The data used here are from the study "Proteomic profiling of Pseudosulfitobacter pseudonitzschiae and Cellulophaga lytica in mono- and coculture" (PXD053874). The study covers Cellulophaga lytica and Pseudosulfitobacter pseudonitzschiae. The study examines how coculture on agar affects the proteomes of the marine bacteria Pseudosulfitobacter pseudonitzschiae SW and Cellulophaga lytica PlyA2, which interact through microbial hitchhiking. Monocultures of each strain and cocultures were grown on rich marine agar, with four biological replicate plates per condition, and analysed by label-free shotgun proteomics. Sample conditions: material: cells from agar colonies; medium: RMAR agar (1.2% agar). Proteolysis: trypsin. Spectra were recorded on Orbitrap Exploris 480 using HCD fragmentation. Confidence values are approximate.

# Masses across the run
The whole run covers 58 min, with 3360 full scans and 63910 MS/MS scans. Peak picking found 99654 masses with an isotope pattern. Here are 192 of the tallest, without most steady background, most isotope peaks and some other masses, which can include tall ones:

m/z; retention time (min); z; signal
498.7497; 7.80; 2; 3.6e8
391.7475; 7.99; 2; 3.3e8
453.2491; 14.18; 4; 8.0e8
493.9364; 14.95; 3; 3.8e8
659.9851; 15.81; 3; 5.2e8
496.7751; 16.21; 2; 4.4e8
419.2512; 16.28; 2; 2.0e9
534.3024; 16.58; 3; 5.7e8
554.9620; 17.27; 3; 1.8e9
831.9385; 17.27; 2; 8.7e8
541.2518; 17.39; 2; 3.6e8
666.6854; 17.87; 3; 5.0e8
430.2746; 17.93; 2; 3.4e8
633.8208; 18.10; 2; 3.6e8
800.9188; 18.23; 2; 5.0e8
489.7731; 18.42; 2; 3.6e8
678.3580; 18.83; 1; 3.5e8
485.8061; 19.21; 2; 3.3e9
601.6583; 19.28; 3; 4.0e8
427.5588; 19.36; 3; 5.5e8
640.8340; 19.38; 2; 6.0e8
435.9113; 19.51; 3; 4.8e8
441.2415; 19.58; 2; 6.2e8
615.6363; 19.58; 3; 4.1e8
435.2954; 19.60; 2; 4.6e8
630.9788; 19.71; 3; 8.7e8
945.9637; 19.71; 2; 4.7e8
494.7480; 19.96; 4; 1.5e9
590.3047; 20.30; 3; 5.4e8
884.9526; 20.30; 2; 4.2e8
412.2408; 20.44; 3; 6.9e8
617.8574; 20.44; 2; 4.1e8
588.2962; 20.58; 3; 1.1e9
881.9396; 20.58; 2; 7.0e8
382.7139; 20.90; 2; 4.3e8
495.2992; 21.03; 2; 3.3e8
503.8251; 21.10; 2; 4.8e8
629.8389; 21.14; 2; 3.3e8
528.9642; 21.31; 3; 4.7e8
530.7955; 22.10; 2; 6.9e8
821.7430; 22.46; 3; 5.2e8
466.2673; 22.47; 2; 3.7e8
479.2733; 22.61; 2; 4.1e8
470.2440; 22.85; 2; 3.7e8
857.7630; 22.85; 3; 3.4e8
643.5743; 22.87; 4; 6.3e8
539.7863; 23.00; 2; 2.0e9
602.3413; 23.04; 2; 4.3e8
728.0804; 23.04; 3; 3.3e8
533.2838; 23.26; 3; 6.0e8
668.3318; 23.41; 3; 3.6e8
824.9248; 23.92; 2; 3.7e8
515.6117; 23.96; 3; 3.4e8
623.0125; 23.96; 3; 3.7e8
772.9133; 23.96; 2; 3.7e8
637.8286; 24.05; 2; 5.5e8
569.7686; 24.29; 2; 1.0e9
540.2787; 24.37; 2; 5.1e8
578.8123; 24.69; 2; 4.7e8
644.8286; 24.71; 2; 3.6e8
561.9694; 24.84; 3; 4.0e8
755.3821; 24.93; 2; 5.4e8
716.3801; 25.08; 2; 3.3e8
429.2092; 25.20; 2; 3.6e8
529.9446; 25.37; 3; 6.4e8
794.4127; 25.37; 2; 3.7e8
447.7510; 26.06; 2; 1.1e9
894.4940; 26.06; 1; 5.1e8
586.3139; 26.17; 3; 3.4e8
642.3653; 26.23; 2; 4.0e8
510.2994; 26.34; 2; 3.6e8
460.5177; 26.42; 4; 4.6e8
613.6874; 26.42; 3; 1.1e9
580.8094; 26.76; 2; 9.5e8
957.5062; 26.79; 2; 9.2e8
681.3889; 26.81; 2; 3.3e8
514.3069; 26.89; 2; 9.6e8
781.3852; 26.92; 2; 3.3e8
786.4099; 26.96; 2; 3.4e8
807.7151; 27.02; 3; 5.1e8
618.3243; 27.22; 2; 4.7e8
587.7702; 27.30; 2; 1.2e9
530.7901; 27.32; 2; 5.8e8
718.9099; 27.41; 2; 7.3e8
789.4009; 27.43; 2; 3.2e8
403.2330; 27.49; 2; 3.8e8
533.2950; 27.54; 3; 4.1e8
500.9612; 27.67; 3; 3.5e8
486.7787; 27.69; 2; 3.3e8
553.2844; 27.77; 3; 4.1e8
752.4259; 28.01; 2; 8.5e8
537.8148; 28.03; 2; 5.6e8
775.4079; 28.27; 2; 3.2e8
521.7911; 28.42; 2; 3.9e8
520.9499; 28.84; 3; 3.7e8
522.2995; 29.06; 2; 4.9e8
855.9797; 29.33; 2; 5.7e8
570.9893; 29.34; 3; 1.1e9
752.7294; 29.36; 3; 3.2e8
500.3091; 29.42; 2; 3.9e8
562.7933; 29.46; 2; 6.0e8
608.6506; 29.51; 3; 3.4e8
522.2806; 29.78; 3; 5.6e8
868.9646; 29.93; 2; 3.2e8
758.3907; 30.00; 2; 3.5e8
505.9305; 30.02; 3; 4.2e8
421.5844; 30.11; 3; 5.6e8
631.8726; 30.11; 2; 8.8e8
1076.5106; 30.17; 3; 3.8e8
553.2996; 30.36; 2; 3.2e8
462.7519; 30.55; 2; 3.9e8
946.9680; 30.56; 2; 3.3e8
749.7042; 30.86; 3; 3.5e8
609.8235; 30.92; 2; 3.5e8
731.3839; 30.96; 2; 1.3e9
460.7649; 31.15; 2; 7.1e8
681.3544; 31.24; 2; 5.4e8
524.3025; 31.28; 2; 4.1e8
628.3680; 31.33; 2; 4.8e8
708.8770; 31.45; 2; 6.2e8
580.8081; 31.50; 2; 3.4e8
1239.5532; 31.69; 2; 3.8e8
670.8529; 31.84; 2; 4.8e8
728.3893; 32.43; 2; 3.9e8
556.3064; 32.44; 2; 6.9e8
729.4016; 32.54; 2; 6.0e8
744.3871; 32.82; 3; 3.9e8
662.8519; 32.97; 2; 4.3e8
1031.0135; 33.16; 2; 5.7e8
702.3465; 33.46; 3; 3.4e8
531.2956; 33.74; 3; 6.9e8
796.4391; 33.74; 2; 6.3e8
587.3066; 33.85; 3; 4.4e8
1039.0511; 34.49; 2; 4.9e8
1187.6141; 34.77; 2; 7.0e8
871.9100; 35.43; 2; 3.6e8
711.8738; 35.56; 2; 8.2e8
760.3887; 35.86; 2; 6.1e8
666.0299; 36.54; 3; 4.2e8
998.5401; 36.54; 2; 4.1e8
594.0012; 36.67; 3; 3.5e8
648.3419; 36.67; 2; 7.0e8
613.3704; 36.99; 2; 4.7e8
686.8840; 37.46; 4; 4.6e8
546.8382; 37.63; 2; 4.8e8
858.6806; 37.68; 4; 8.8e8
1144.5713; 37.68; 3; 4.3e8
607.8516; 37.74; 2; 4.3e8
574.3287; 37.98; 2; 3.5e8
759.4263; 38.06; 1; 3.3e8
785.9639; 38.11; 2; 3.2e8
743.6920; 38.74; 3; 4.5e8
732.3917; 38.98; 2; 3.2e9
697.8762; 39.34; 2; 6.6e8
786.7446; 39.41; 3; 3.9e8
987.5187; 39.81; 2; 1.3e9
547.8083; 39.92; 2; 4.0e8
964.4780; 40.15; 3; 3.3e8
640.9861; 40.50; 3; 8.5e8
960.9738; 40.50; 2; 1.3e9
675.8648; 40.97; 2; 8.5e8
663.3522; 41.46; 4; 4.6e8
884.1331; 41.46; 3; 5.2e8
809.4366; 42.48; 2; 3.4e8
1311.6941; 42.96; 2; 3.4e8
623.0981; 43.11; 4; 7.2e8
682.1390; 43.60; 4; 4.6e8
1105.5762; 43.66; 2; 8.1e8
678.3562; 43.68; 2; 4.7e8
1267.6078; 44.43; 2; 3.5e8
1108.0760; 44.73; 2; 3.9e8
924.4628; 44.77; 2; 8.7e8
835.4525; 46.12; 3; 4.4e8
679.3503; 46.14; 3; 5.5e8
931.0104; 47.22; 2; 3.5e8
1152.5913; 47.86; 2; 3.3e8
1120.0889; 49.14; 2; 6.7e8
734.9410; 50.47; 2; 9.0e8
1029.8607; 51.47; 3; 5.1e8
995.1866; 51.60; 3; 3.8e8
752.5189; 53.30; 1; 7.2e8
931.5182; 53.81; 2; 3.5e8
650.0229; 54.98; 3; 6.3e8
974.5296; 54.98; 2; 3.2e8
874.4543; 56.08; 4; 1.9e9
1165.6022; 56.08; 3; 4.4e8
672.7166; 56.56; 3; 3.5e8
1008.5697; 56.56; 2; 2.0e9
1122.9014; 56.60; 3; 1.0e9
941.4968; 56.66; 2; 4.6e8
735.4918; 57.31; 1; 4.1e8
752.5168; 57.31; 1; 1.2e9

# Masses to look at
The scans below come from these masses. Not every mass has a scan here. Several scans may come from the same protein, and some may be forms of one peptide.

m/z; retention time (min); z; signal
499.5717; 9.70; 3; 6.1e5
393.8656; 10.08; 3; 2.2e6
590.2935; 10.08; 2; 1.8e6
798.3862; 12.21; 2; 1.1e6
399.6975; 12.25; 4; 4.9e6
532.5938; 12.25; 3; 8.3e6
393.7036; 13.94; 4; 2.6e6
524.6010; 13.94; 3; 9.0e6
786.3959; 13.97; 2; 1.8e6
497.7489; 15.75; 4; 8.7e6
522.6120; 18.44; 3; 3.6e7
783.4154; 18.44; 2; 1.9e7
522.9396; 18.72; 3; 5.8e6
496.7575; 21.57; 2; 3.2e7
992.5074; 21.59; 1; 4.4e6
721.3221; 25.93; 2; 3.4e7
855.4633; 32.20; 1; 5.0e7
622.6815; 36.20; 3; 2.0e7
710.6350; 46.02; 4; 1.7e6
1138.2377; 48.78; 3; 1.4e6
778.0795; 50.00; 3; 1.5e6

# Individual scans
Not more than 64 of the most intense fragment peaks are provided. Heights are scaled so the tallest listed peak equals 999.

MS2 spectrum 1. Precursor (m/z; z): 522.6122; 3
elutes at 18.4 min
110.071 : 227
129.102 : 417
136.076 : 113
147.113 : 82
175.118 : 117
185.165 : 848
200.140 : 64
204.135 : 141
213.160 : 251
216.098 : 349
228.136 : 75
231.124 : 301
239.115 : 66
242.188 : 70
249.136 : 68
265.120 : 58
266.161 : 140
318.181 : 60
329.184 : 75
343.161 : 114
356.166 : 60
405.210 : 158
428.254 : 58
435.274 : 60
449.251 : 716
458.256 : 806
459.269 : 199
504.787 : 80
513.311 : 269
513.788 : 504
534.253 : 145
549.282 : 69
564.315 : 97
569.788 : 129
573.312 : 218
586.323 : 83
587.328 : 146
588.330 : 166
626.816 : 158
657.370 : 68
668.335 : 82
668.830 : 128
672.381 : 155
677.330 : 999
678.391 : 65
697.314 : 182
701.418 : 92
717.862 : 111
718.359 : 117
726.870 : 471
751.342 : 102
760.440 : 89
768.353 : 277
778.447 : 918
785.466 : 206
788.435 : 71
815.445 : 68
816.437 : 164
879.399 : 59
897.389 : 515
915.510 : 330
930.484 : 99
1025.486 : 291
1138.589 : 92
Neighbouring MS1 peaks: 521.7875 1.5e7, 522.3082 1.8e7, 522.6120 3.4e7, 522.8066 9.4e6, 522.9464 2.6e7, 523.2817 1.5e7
Interpretation: IVTNLKEAYESNGK, very high
Source protein: Protein translocase subunit SecA (secA, F0RFD6)
Annotated peaks:
y1-H2O	129.10
Y immonium	136.08
y1	147.11
a2	185.17
int. NL-CO	200.14
y2	204.14
b2	213.16
int. TN	216.10
int. NL	228.14
int. LK	242.19
y3	318.18
int. TNL	329.18
y4	405.21
b4	428.25
y5	534.25
y10 2+	569.79
y11 2+	626.82
y12-H2O 2+	668.34
y12-NH3 2+	668.83
y12 2+	677.33
y6	697.31
y13-H2O 2+	717.86
y13-NH3 2+	718.36
y13 2+	726.87
y7	768.35
y8-H2O	879.40
y8	897.39
y9	1025.49
y10	1138.59

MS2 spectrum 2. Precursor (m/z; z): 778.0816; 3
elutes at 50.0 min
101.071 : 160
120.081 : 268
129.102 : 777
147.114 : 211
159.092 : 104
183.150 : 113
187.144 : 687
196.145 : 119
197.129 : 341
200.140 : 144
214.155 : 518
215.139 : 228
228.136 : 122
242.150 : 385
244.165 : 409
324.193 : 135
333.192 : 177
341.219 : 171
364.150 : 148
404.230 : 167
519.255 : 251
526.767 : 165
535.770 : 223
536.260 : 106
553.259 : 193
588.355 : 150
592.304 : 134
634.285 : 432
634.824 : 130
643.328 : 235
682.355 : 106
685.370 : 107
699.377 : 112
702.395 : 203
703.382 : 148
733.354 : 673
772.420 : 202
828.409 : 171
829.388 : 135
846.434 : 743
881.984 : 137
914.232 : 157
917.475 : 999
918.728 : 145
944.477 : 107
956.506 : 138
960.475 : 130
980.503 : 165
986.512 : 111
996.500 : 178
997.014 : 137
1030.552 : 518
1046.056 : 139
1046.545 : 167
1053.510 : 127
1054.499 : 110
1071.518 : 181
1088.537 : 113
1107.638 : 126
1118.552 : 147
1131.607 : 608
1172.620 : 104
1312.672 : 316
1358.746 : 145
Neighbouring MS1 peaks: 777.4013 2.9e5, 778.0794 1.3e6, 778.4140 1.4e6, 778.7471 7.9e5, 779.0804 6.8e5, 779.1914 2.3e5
Interpretation: QLVNDFEKNITLAIVDDAWK, very high
Source protein: Protein translocase subunit SecA (secA, F0RFD6)
Annotated peaks:
a1	101.07
F immonium	120.08
y1-H2O	129.10
y1	147.11
W immonium	159.09
int. IT-CO	187.14
int. IT-H2O	197.13
int. NI-CO	200.14
a2	214.16
int. IT	215.14
int. NI	228.14
b2	242.15
b3-NH3	324.19
y2	333.19
b3	341.22
y3	404.23
y4	519.26
b9-H2O 2+	535.77
b9-NH3 2+	536.26
b5-NH3	553.26
b10-H2O 2+	592.30
y5	634.29
b11-NH3 2+	643.33
b12-H2O 2+	699.38
y6	733.35
b7-NH3	829.39
y7	846.43
y15 2+	881.98
y8	917.48
b17-NH3 2+	956.51
y17 2+	996.50
y9	1030.55
y18 2+	1046.06
b9-NH3	1071.52
b9	1088.54
y10	1131.61
y12	1358.75

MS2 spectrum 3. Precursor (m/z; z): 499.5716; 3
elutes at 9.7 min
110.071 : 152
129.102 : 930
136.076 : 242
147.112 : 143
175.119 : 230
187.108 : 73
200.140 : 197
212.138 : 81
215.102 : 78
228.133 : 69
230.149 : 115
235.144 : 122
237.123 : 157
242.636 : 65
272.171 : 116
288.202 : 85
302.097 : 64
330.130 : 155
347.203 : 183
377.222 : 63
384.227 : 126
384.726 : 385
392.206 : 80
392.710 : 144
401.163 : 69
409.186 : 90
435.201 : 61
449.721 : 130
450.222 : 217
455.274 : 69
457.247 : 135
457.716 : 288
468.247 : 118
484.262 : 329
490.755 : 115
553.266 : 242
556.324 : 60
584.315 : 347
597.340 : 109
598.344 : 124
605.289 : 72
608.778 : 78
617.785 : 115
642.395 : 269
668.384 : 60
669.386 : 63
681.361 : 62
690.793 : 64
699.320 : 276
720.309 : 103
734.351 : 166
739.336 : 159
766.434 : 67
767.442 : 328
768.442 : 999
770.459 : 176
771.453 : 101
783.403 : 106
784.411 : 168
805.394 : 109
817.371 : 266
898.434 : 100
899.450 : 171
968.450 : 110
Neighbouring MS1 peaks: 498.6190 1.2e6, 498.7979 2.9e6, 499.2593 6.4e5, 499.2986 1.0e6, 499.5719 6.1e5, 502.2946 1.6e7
Interpretation: VYEHYQNKMER, high
Source protein: Protein translocase subunit SecA (secA, F0RFD6)
Annotated peaks:
H immonium	110.07
Y immonium	136.08
y1	175.12
a2	235.14
y3	435.20
y8 2+	553.27
y9-H2O 2+	608.78
y9 2+	617.79
y10-NH3 2+	690.79
y10 2+	699.32
y6	805.39
y7	968.45

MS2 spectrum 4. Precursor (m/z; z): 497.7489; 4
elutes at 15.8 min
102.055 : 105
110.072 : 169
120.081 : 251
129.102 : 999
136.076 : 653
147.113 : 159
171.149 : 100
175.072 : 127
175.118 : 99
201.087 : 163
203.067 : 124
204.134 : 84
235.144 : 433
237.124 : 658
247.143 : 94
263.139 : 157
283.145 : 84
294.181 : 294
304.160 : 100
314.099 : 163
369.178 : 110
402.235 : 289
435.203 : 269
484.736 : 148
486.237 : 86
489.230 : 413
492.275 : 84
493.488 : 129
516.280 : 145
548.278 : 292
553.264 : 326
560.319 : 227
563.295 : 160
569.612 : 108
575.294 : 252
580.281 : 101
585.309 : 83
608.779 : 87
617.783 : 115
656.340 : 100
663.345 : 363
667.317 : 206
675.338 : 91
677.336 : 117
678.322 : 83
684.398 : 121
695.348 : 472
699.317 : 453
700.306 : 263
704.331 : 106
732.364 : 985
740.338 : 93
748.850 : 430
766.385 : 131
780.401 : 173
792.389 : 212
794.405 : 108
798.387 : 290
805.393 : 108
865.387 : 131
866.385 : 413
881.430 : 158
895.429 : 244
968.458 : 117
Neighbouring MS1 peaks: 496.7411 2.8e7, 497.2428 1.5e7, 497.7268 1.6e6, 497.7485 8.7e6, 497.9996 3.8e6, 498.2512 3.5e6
Against scan 3, the neutral mass is about 491.27 Da heavier. The peaks in common include scan 3's y1, y3, y6, y7, y8 2+, y9 2+ and y10 2+.
Interpretation: TYKVVYEHYQNKMER, very high
Source protein: Protein translocase subunit SecA (secA, F0RFD6)
Annotated peaks:
E immonium	102.06
H immonium	110.07
Y immonium	136.08
y1	175.12
a2	237.12
y2	304.16
y8 3+	369.18
y3	435.20
y7 2+	484.74
b4	492.28
p-NH3 4+	493.49
y8 2+	553.26
y4	563.30
y13 3+	575.29
y9-H2O 2+	608.78
y9 2+	617.78
y5	677.34
y10 2+	699.32
b11-H2O 2+	704.33
y11-NH3 2+	740.34
y11 2+	748.85
y12 2+	798.39
y6	805.39
y7	968.46

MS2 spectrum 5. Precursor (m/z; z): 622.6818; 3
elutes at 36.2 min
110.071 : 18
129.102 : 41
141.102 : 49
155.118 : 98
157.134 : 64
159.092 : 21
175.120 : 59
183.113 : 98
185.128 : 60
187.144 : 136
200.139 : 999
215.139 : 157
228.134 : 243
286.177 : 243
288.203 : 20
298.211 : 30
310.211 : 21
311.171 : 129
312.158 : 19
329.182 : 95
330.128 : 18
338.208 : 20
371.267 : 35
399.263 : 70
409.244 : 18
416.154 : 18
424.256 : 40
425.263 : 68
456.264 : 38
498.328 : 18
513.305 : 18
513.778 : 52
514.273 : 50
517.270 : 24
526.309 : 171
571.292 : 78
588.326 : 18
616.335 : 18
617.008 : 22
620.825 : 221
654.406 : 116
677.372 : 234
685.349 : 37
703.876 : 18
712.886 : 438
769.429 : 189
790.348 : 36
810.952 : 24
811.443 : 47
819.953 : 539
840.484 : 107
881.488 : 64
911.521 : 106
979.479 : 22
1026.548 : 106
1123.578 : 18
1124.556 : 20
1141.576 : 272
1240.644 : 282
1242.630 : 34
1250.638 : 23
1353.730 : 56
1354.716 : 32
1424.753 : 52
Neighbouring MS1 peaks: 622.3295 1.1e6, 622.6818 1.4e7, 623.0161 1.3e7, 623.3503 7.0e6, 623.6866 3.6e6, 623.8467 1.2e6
Interpretation: NITLAIVDDAWKTHLR, very high
Source protein: Protein translocase subunit SecA (secA, F0RFD6)
Annotated peaks:
H immonium	110.07
int. LA-CO	157.13
W immonium	159.09
y1	175.12
int. LA	185.13
int. IT-CO	187.14
a2	200.14
int. IT	215.14
b2	228.13
int. TLA	286.18
y2	288.20
int. LAI	298.21
b3-H2O	311.17
b3-NH3	312.16
b3	329.18
int. VDD	330.13
int. ITLA	399.26
b4-H2O	424.26
y3	425.26
y7 2+	456.26
b5	513.31
y8 2+	513.78
y4	526.31
y9 2+	571.29
p-NH3 3+	617.01
y10 2+	620.83
y5	654.41
y11 2+	677.37
y12-H2O 2+	703.88
y12 2+	712.89
y13 2+	769.43
y14-H2O 2+	810.95
y14-NH3 2+	811.44
y14 2+	819.95
b8	840.48
y7	911.52
b10	1026.55
y9-NH3	1124.56
y9	1141.58
y10	1240.64
y11	1353.73

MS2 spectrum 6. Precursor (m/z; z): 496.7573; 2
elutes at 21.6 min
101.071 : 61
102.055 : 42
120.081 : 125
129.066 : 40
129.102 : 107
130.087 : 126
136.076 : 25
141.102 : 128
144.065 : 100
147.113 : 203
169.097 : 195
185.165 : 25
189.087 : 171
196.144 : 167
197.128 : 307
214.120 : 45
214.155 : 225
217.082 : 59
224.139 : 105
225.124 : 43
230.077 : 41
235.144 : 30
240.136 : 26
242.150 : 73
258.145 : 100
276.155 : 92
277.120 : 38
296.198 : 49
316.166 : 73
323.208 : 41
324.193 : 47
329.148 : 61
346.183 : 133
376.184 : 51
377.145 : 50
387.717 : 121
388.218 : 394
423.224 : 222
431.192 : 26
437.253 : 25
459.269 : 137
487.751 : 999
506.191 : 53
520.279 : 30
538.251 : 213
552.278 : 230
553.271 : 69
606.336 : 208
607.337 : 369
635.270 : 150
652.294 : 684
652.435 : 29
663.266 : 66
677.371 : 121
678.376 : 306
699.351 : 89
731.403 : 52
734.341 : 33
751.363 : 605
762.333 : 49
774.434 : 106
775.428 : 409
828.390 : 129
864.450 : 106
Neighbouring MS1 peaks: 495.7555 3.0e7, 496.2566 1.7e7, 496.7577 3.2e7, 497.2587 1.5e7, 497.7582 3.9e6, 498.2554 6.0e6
Against scan 2, the neutral mass is about 1339.72 Da lighter. The peaks in common include that scan's b2 and y1. Moved by the same mass, divided by the ion's charge: that scan's y18 2+ to 376.18 (y6 2+ here).
Interpretation: QLVNDFEK, very high
Source protein: Protein translocase subunit SecA (secA, F0RFD6)
Annotated peaks:
a1	101.07
E immonium	102.06
F immonium	120.08
y1-H2O	129.10
y1-NH3	130.09
y1	147.11
int. VN	214.12
a2	214.16
b2-H2O	224.14
b2-NH3	225.12
int. ND	230.08
b2	242.15
y2-H2O	258.15
y2	276.16
int. FE	277.12
b3-H2O	323.21
b3-NH3	324.19
int. VND	329.15
y6 2+	376.18
int. NDF	377.15
y3	423.22
b4-H2O	437.25
p-H2O 2+	487.75
int. NDFE	506.19
y4	538.25
b5-H2O	552.28
y5-NH3	635.27
y5	652.29
b6-H2O	699.35
y6-NH3	734.34
y6	751.36
b7-H2O	828.39
y7	864.45
Probable co-eluting peptide: DTPAFIGNR, 2+, precursor 495.76. Ions: b2 217.08, y3 346.18, y4 459.27, y5 606.34, y6 677.37

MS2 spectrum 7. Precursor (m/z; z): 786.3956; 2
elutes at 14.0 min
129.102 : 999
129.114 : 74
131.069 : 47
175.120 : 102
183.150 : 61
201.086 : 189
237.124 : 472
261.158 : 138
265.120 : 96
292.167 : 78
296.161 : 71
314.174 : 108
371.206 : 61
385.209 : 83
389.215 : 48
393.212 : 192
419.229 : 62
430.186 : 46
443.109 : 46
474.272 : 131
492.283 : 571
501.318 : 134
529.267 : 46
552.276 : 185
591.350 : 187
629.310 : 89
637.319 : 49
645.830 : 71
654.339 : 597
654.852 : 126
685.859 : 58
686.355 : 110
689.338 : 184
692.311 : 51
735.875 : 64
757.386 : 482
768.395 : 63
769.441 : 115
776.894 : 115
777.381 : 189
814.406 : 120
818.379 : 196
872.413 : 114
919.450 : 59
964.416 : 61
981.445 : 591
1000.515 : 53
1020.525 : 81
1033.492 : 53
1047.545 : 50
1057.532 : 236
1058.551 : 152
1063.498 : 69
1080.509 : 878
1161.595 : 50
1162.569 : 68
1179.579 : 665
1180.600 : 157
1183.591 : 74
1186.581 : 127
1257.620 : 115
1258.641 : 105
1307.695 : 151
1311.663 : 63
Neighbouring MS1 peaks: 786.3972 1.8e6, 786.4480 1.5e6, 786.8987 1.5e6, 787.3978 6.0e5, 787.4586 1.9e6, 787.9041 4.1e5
Interpretation: TYKVVYEHYQNK, very high
Source protein: Protein translocase subunit SecA (secA, F0RFD6)
Annotated peaks:
y1-H2O	129.10
a2	237.12
y2	261.16
b2	265.12
int. YK	292.17
y3-H2O	371.21
y3	389.22
b3	393.21
b4-H2O	474.27
b4	492.28
y4	552.28
b5	591.35
y10-NH3 2+	645.83
y10 2+	654.34
y5	689.34
y11 2+	735.88
p-H2O 2+	777.38
y6	818.38
y7-NH3	964.42
y7	981.45
b8	1020.53
y8-NH3	1063.50
y8	1080.51
y9-NH3	1162.57
y9	1179.58
b9	1183.59
y10	1307.70
Probable co-eluting peptide: EAIAEGKDPELNER, 2+, precursor 785.89. Ions: y1 175.12, b2 201.09, b3 314.17, b4 385.21, y6 757.39, y7 872.41, y9 1057.53

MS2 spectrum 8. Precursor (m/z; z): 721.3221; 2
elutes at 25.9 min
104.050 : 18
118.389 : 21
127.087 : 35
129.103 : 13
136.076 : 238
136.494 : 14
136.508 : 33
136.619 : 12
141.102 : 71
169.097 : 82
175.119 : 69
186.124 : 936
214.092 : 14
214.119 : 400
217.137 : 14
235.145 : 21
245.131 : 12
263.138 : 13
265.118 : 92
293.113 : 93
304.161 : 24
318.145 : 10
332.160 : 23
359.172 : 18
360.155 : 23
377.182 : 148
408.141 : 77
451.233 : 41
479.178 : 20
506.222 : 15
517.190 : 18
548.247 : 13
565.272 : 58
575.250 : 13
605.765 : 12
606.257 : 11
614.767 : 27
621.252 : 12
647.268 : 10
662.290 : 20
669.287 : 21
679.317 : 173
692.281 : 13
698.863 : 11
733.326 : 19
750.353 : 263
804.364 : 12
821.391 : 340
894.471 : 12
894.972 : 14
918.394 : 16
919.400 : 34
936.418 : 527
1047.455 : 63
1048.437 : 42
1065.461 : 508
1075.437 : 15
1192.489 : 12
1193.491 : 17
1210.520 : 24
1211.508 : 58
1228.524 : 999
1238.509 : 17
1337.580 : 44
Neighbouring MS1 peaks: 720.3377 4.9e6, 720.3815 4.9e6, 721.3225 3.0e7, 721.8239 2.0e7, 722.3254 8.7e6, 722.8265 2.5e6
Interpretation: NVYEDAANNFER, very high
Source protein: Protein translocase subunit SecA (secA, F0RFD6)
Annotated peaks:
Y immonium	136.08
y1	175.12
a2	186.12
b2	214.12
int. VY-CO	235.15
int. VY	263.14
int. YE-CO	265.12
int. YE	293.11
y2	304.16
b3-H2O	359.17
b3-NH3	360.16
b3	377.18
int. YED	408.14
y3	451.23
int. YEDA	479.18
b4	506.22
y4-NH3	548.25
y4	565.27
y10-H2O 2+	605.77
y10-NH3 2+	606.26
y10 2+	614.77
b5	621.25
y5-NH3	662.29
y5	679.32
y6-NH3	733.33
y6	750.35
y7-NH3	804.36
y7	821.39
y8-NH3	919.40
y8	936.42
y9-H2O	1047.46
y9-NH3	1048.44
y9	1065.46
y10-H2O	1210.52
y10-NH3	1211.51
y10	1228.52

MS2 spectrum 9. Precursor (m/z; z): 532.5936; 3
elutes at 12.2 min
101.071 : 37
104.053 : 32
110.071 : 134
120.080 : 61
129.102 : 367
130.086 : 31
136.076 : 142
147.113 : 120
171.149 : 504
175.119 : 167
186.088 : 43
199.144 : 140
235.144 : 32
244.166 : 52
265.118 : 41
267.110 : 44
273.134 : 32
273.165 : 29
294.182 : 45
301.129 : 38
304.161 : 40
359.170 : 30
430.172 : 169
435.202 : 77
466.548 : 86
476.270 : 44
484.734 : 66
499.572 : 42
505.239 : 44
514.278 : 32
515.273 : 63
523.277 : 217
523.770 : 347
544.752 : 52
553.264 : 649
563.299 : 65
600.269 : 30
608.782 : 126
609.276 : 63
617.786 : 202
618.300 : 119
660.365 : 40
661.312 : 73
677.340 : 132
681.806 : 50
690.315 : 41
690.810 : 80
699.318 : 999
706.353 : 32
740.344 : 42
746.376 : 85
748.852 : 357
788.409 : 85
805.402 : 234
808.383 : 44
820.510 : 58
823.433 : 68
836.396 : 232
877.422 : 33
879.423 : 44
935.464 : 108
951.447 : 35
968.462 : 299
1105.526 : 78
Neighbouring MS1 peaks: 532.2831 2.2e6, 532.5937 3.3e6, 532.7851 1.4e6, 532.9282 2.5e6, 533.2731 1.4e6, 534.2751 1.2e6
Against scan 3, the neutral mass is about 99.07 Da heavier. The peaks in common include that scan's y1, y3, y6, y7, y8 2+, y9 2+ and y10 2+.
Interpretation: VVYEHYQNKMER, very high
Source protein: Protein translocase subunit SecA (secA, F0RFD6)
Annotated peaks:
Q immonium	101.07
M immonium	104.05
H immonium	110.07
Y immonium	136.08
a2	171.15
y1	175.12
b2	199.14
int. EH	267.11
int. HY-CO	273.13
int. HY	301.13
y2	304.16
int. YEH	430.17
y3	435.20
y10 3+	466.55
y7 2+	484.73
y11 3+	499.57
y8-NH3 2+	544.75
y8 2+	553.26
y4	563.30
y9-H2O 2+	608.78
y9-NH3 2+	609.28
y9 2+	617.79
y5	677.34
y10-H2O 2+	690.32
y10-NH3 2+	690.81
y10 2+	699.32
y11-NH3 2+	740.34
y11 2+	748.85
y6	805.40
y7	968.46
y8	1105.53

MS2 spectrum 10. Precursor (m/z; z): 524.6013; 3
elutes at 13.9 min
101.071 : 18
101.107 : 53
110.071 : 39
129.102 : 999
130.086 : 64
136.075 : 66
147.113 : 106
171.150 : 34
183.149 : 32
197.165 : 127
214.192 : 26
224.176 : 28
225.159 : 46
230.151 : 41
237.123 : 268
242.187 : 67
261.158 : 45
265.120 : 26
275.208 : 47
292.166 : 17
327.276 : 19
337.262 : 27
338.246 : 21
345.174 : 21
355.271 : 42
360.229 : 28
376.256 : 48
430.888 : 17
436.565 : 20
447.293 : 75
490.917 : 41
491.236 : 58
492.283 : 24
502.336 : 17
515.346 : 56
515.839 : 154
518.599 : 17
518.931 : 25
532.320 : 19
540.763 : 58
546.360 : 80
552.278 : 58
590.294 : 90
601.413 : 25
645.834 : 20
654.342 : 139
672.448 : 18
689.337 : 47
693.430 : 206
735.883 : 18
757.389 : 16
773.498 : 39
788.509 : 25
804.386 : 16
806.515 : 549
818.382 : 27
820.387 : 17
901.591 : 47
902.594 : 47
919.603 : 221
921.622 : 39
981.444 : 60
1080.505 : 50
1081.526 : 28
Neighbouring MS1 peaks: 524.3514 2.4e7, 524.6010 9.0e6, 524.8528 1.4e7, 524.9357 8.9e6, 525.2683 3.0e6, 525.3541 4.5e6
The same neutral mass as scan 7, in a different charge state and at about the same time. Recurring here: scan 7's y2, y4, y5, y6, y7, y8, y10 2+ and y11 2+.
Interpretation: TYKVVYEHYQNK, very high
Source protein: Protein translocase subunit SecA (secA, F0RFD6)
Annotated peaks:
Q immonium	101.07
K immonium	101.11
H immonium	110.07
y1-H2O	129.10
y1-NH3	130.09
Y immonium	136.08
y1	147.11
a2	237.12
y2	261.16
b2	265.12
y5 2+	345.17
y10 3+	436.57
y11 3+	490.92
b4	492.28
p-H2O 3+	518.60
p-NH3 3+	518.93
y8 2+	540.76
y4	552.28
y9 2+	590.29
y10-NH3 2+	645.83
y10 2+	654.34
y5	689.34
y11 2+	735.88
y6	818.38
y7	981.44
y8	1080.51
Probable co-eluting peptide: KILFVATKK, 2+, precursor 524.35. Ions: b2 242.19, y2 275.21, b3 355.27, y3 376.26, y4 447.29, y5 546.36, b5 601.41, b6 672.45, y6 693.43, b7 773.50, y7 806.52, b8 901.59, y8 919.60

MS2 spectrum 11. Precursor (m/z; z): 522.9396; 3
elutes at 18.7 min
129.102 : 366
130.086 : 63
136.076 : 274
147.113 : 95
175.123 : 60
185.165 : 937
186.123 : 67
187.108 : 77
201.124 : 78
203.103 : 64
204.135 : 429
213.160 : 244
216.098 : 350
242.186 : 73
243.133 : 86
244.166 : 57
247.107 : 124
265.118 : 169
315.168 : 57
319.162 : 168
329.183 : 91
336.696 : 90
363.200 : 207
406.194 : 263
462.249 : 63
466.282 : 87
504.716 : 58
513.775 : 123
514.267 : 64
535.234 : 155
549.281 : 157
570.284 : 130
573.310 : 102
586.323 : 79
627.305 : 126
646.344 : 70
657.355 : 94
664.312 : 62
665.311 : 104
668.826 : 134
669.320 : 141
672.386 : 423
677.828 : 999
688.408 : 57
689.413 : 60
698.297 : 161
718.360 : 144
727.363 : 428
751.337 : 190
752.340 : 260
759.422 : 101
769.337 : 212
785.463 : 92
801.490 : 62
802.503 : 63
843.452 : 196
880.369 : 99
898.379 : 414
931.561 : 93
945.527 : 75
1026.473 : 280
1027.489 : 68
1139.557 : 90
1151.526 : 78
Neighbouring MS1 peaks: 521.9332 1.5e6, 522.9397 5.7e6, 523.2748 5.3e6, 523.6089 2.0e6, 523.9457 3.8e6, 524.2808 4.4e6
Compared with scan 1, this peptide measures about 0.98 Da heavier. Shared peaks include scan 1's b2, y1 and y2. Shifted by that mass: that scan's y3 to 319.16, y4 to 406.19, y5 to 535.23, y6 to 698.30, y7 to 769.34.
Interpretation: IVTNLKEAYESN(+0.98)GK, very high
Source protein: Protein translocase subunit SecA (secA, F0RFD6)
Annotated peaks:
y1-H2O	129.10
y1-NH3	130.09
Y immonium	136.08
y1	147.11
a2	185.17
y2-H2O	186.12
y2-NH3	187.11
int. VT	201.12
y2	204.14
b2	213.16
int. TN	216.10
int. LK	242.19
int. VTN	315.17
y3	319.16
int. TNL	329.18
y4	406.19
y5	535.23
y10 2+	570.28
y11 2+	627.31
y12-H2O 2+	668.83
y12-NH3 2+	669.32
y12 2+	677.83
y6	698.30
y13-H2O 2+	718.36
y13 2+	727.36
y7	769.34
y8-H2O	880.37
y8	898.38
y9	1026.47
y10	1139.56

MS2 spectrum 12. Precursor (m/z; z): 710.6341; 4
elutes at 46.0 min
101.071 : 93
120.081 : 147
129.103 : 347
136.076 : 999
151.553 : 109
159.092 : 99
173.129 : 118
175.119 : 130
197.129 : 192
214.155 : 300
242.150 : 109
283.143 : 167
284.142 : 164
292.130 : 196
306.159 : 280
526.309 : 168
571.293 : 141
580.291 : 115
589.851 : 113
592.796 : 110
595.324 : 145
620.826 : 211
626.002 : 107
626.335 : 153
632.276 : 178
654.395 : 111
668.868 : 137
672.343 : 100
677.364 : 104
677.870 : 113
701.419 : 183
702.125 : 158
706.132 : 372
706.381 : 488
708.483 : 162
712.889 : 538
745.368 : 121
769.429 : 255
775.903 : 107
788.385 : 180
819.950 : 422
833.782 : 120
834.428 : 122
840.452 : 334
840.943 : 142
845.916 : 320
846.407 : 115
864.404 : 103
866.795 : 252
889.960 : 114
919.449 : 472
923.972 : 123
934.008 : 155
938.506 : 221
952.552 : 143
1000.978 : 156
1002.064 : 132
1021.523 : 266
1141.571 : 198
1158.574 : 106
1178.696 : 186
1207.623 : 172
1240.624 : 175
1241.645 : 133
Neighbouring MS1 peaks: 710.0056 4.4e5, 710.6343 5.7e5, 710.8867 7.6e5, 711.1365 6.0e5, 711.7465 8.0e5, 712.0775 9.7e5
Against scan 2, the neutral mass is about 507.28 Da heavier. The peaks in common include that scan's b2. Shifted by that mass: scan 2's y1 to 654.40 (y5 here), y5 to 1141.57 (y9 here), y6 to 1240.62 (y10 here).
Interpretation: QLVNDFEKNITLAIVDDAWKTHLR, very high
Source protein: Protein translocase subunit SecA (secA, F0RFD6)
Annotated peaks:
a1	101.07
F immonium	120.08
W immonium	159.09
y1	175.12
a2	214.16
b2	242.15
y4	526.31
y9 2+	571.29
b10-NH3 2+	592.80
y10 2+	620.83
y5	654.40
y11 2+	677.36
y11 2+ 13C	677.87
p-H2O 4+	706.13
p-NH3 4+	706.38
y12 2+	712.89
y13 2+	769.43
y14 2+	819.95
y21 3+	833.78
b7	846.41
y22 3+	866.80
y9	1141.57
y10	1240.62
y21-NH3 2+	1241.65

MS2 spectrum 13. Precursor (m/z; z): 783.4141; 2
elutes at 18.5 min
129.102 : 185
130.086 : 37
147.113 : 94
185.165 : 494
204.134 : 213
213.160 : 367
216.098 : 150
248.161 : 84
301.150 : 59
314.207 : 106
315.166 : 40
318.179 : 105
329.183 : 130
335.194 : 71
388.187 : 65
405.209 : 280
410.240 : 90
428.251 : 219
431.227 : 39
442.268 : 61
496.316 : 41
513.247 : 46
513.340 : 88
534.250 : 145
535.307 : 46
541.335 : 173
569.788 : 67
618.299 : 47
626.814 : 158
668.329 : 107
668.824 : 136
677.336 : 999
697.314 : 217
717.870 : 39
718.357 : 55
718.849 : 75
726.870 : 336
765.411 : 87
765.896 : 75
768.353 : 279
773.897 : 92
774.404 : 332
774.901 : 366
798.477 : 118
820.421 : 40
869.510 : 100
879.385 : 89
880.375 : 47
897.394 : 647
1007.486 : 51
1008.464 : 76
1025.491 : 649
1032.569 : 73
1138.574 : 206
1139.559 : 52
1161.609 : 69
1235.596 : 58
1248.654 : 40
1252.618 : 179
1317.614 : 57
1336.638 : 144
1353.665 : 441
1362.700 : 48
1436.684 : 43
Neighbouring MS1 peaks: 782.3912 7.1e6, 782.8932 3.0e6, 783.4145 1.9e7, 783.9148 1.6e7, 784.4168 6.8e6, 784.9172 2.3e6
The same neutral mass as scan 1, at another charge and at about the same time. Recurring here: that scan's y7, y8, y9, y10, y10 2+, y11 2+, y12 2+ and y13 2+.
Interpretation: IVTNLKEAYESNGK, very high
Source protein: Protein translocase subunit SecA (secA, F0RFD6)
Annotated peaks:
y1-H2O	129.10
y1-NH3	130.09
y1	147.11
a2	185.17
y2	204.13
b2	213.16
int. TN	216.10
y3-NH3	301.15
b3	314.21
int. VTN	315.17
y3	318.18
int. TNL	329.18
y4-NH3	388.19
y4	405.21
b4-H2O	410.24
b4	428.25
int. LKEA	442.27
y9 2+	513.25
a5	513.34
y5	534.25
b5	541.34
y10 2+	569.79
y11-NH3 2+	618.30
y11 2+	626.81
y12-H2O 2+	668.33
y12-NH3 2+	668.82
y12 2+	677.34
y6	697.31
y13-H2O 2+	717.87
y13-NH3 2+	718.36
y13 2+	726.87
y7	768.35
p-H2O 2+	774.40
p-NH3 2+	774.90
b7	798.48
b8	869.51
y8-H2O	879.39
y8-NH3	880.38
y8	897.39
y9-H2O	1007.49
y9-NH3	1008.46
y9	1025.49
b9	1032.57
y10	1138.57
b10	1161.61
y11-NH3	1235.60
b11	1248.65
y11	1252.62
y12-NH3	1336.64
y12	1353.67
b12	1362.70

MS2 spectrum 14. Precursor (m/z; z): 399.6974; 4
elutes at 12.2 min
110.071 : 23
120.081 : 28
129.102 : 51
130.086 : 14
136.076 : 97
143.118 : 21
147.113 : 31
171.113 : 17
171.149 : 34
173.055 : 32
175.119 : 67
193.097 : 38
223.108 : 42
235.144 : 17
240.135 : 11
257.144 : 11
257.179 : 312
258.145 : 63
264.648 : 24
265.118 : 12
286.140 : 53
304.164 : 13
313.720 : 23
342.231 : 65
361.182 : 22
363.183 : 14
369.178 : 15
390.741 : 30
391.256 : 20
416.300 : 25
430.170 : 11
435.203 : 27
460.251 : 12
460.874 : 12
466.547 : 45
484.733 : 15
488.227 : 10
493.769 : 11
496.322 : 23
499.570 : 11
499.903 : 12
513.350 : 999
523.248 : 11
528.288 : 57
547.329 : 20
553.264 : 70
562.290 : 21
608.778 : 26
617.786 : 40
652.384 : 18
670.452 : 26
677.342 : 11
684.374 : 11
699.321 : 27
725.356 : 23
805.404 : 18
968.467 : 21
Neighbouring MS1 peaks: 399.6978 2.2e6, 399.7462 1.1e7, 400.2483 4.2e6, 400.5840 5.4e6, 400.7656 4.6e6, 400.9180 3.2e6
Same neutral mass as scan 9, at another charge and at about the same time. Recurring here: scan 9's y6, y7, y7 2+, y8 2+, y9 2+, y10 2+, y10 3+ and y11 3+.
Interpretation: VVYEHYQNKMER, very high
Source protein: Protein translocase subunit SecA (secA, F0RFD6)
Annotated peaks:
H immonium	110.07
Y immonium	136.08
a2	171.15
y1	175.12
y2	304.16
y8 3+	369.18
y3	435.20
y10 3+	466.55
y7 2+	484.73
y11 3+	499.57
y11 3+ 13C	499.90
y8 2+	553.26
y9-H2O 2+	608.78
y9 2+	617.79
y5	677.34
y10 2+	699.32
y6	805.40
y7	968.47

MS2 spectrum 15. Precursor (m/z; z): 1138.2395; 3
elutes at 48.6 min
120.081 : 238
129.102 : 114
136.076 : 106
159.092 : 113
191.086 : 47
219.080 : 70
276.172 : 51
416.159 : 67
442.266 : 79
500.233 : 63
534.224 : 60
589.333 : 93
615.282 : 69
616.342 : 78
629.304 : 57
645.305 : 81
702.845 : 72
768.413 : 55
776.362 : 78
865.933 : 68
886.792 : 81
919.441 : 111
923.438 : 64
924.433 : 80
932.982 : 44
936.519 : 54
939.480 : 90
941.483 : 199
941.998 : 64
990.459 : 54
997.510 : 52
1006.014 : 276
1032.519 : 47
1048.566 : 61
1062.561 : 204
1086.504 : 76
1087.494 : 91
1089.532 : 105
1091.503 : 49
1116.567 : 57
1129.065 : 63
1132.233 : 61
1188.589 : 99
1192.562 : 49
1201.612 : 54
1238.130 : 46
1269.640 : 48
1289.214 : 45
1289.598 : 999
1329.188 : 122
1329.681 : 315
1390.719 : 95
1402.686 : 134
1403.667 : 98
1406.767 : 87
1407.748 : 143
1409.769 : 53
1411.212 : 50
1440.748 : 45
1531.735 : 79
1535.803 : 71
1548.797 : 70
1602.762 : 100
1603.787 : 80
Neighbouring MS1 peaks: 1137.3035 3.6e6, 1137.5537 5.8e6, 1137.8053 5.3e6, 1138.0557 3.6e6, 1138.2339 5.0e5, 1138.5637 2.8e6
Interpretation: SMVDTVNKDVVSFLFKAELPTGDTSDIQEAR, very high
Source protein: Protein translocase subunit SecA (secA, F0RFD6)
Annotated peaks:
F immonium	120.08
a2	191.09
b2	219.08
int. FK	276.17
int. KDVV	442.27
b5	534.22
b6-H2O	615.28
y5	616.34
b12-H2O 2+	629.30
y12 2+	645.31
b13-H2O 2+	702.85
y16 2+	865.93
y8	919.44
b17-NH3 2+	932.98
y17 2+	939.48
b17 2+	941.48
b9	990.46
b18-NH3 2+	997.51
b18 2+	1006.01
y28 3+	1032.52
b19 2+	1062.56
b10	1089.53
y10	1091.50
p-H2O 3+	1132.23
b11	1188.59
y11	1192.56
y23 2+	1269.64
y12	1289.60
y25 2+	1390.72
y13	1402.69
y14	1531.74
b14	1535.80
y15	1602.76

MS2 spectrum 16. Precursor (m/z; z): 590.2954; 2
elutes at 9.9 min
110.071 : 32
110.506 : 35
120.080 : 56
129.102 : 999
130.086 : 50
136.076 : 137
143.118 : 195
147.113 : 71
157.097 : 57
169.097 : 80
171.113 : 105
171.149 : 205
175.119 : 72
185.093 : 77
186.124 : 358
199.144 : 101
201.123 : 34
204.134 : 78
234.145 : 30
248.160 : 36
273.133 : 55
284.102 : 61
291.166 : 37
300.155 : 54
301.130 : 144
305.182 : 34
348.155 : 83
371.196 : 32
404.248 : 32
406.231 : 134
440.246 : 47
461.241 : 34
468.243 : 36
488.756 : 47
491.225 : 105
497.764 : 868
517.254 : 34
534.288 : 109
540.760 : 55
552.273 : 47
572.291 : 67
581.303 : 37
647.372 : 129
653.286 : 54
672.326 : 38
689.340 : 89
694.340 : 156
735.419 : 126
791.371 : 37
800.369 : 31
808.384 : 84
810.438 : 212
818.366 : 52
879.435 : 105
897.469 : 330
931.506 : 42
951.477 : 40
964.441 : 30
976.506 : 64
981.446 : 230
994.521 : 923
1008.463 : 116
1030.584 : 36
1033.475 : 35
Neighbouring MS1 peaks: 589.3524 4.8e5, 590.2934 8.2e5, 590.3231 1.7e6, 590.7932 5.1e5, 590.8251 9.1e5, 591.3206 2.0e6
Compared with scan 7, this peptide measures about 392.20 Da lighter. Recurring here: that scan's y4, y5 and y7. Shifted by that mass: scan 7's b5 to 199.14 (b2 here).
Interpretation: VVYEHYQNK, very high
Source protein: Protein translocase subunit SecA (secA, F0RFD6)
Annotated peaks:
H immonium	110.07
y1-H2O	129.10
y1-NH3	130.09
Y immonium	136.08
y1	147.11
a2	171.15
b2	199.14
y7 2+	491.23
y8 2+	540.76
y4	552.27
y5	689.34
b6	791.37
y6-H2O	800.37
y7	981.45
b8	1033.48
Probable co-eluting peptide: GKPSYIQTTGK, 2+, precursor 590.32. Ions: b2 186.12, y2 204.13, y3 305.18, y4 406.23, y5 534.29, y6 647.37, y7 810.44, y8 897.47, b9 976.51, y9 994.52

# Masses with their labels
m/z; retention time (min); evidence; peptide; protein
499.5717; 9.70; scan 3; VYEHYQNKMER; secA
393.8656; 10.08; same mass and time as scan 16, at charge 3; VVYEHYQNK; secA
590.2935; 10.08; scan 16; VVYEHYQNK; secA
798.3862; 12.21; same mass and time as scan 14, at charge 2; VVYEHYQNKMER; secA
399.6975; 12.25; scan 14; VVYEHYQNKMER; secA
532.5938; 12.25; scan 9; VVYEHYQNKMER; secA
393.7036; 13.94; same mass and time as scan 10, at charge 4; TYKVVYEHYQNK; secA
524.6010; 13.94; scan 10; TYKVVYEHYQNK; secA
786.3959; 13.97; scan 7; TYKVVYEHYQNK; secA
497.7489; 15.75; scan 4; TYKVVYEHYQNKMER; secA
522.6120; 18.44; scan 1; IVTNLKEAYESNGK; secA
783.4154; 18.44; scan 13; IVTNLKEAYESNGK; secA
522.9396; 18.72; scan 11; IVTNLKEAYESN(+0.98)GK; secA
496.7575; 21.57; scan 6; QLVNDFEK; secA
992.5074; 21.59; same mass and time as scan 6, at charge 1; QLVNDFEK; secA
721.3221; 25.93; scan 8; NVYEDAANNFER; secA
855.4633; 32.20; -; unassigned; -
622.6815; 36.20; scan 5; NITLAIVDDAWKTHLR; secA
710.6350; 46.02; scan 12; QLVNDFEKNITLAIVDDAWKTHLR; secA
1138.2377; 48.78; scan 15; SMVDTVNKDVVSFLFKAELPTGDTSDIQEAR; secA
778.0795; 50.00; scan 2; QLVNDFEKNITLAIVDDAWK; secA

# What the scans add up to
- Scans 1, 2, 3, 4, 5, 6, 7, 8, 9, 10, 11, 12, 13, 14, 15 and 16: 12 peptides of Protein translocase subunit SecA (secA, F0RFD6). These scans cover residues 882-896, 907-918, 932-969 and 1002-1032 of its 1120 residues.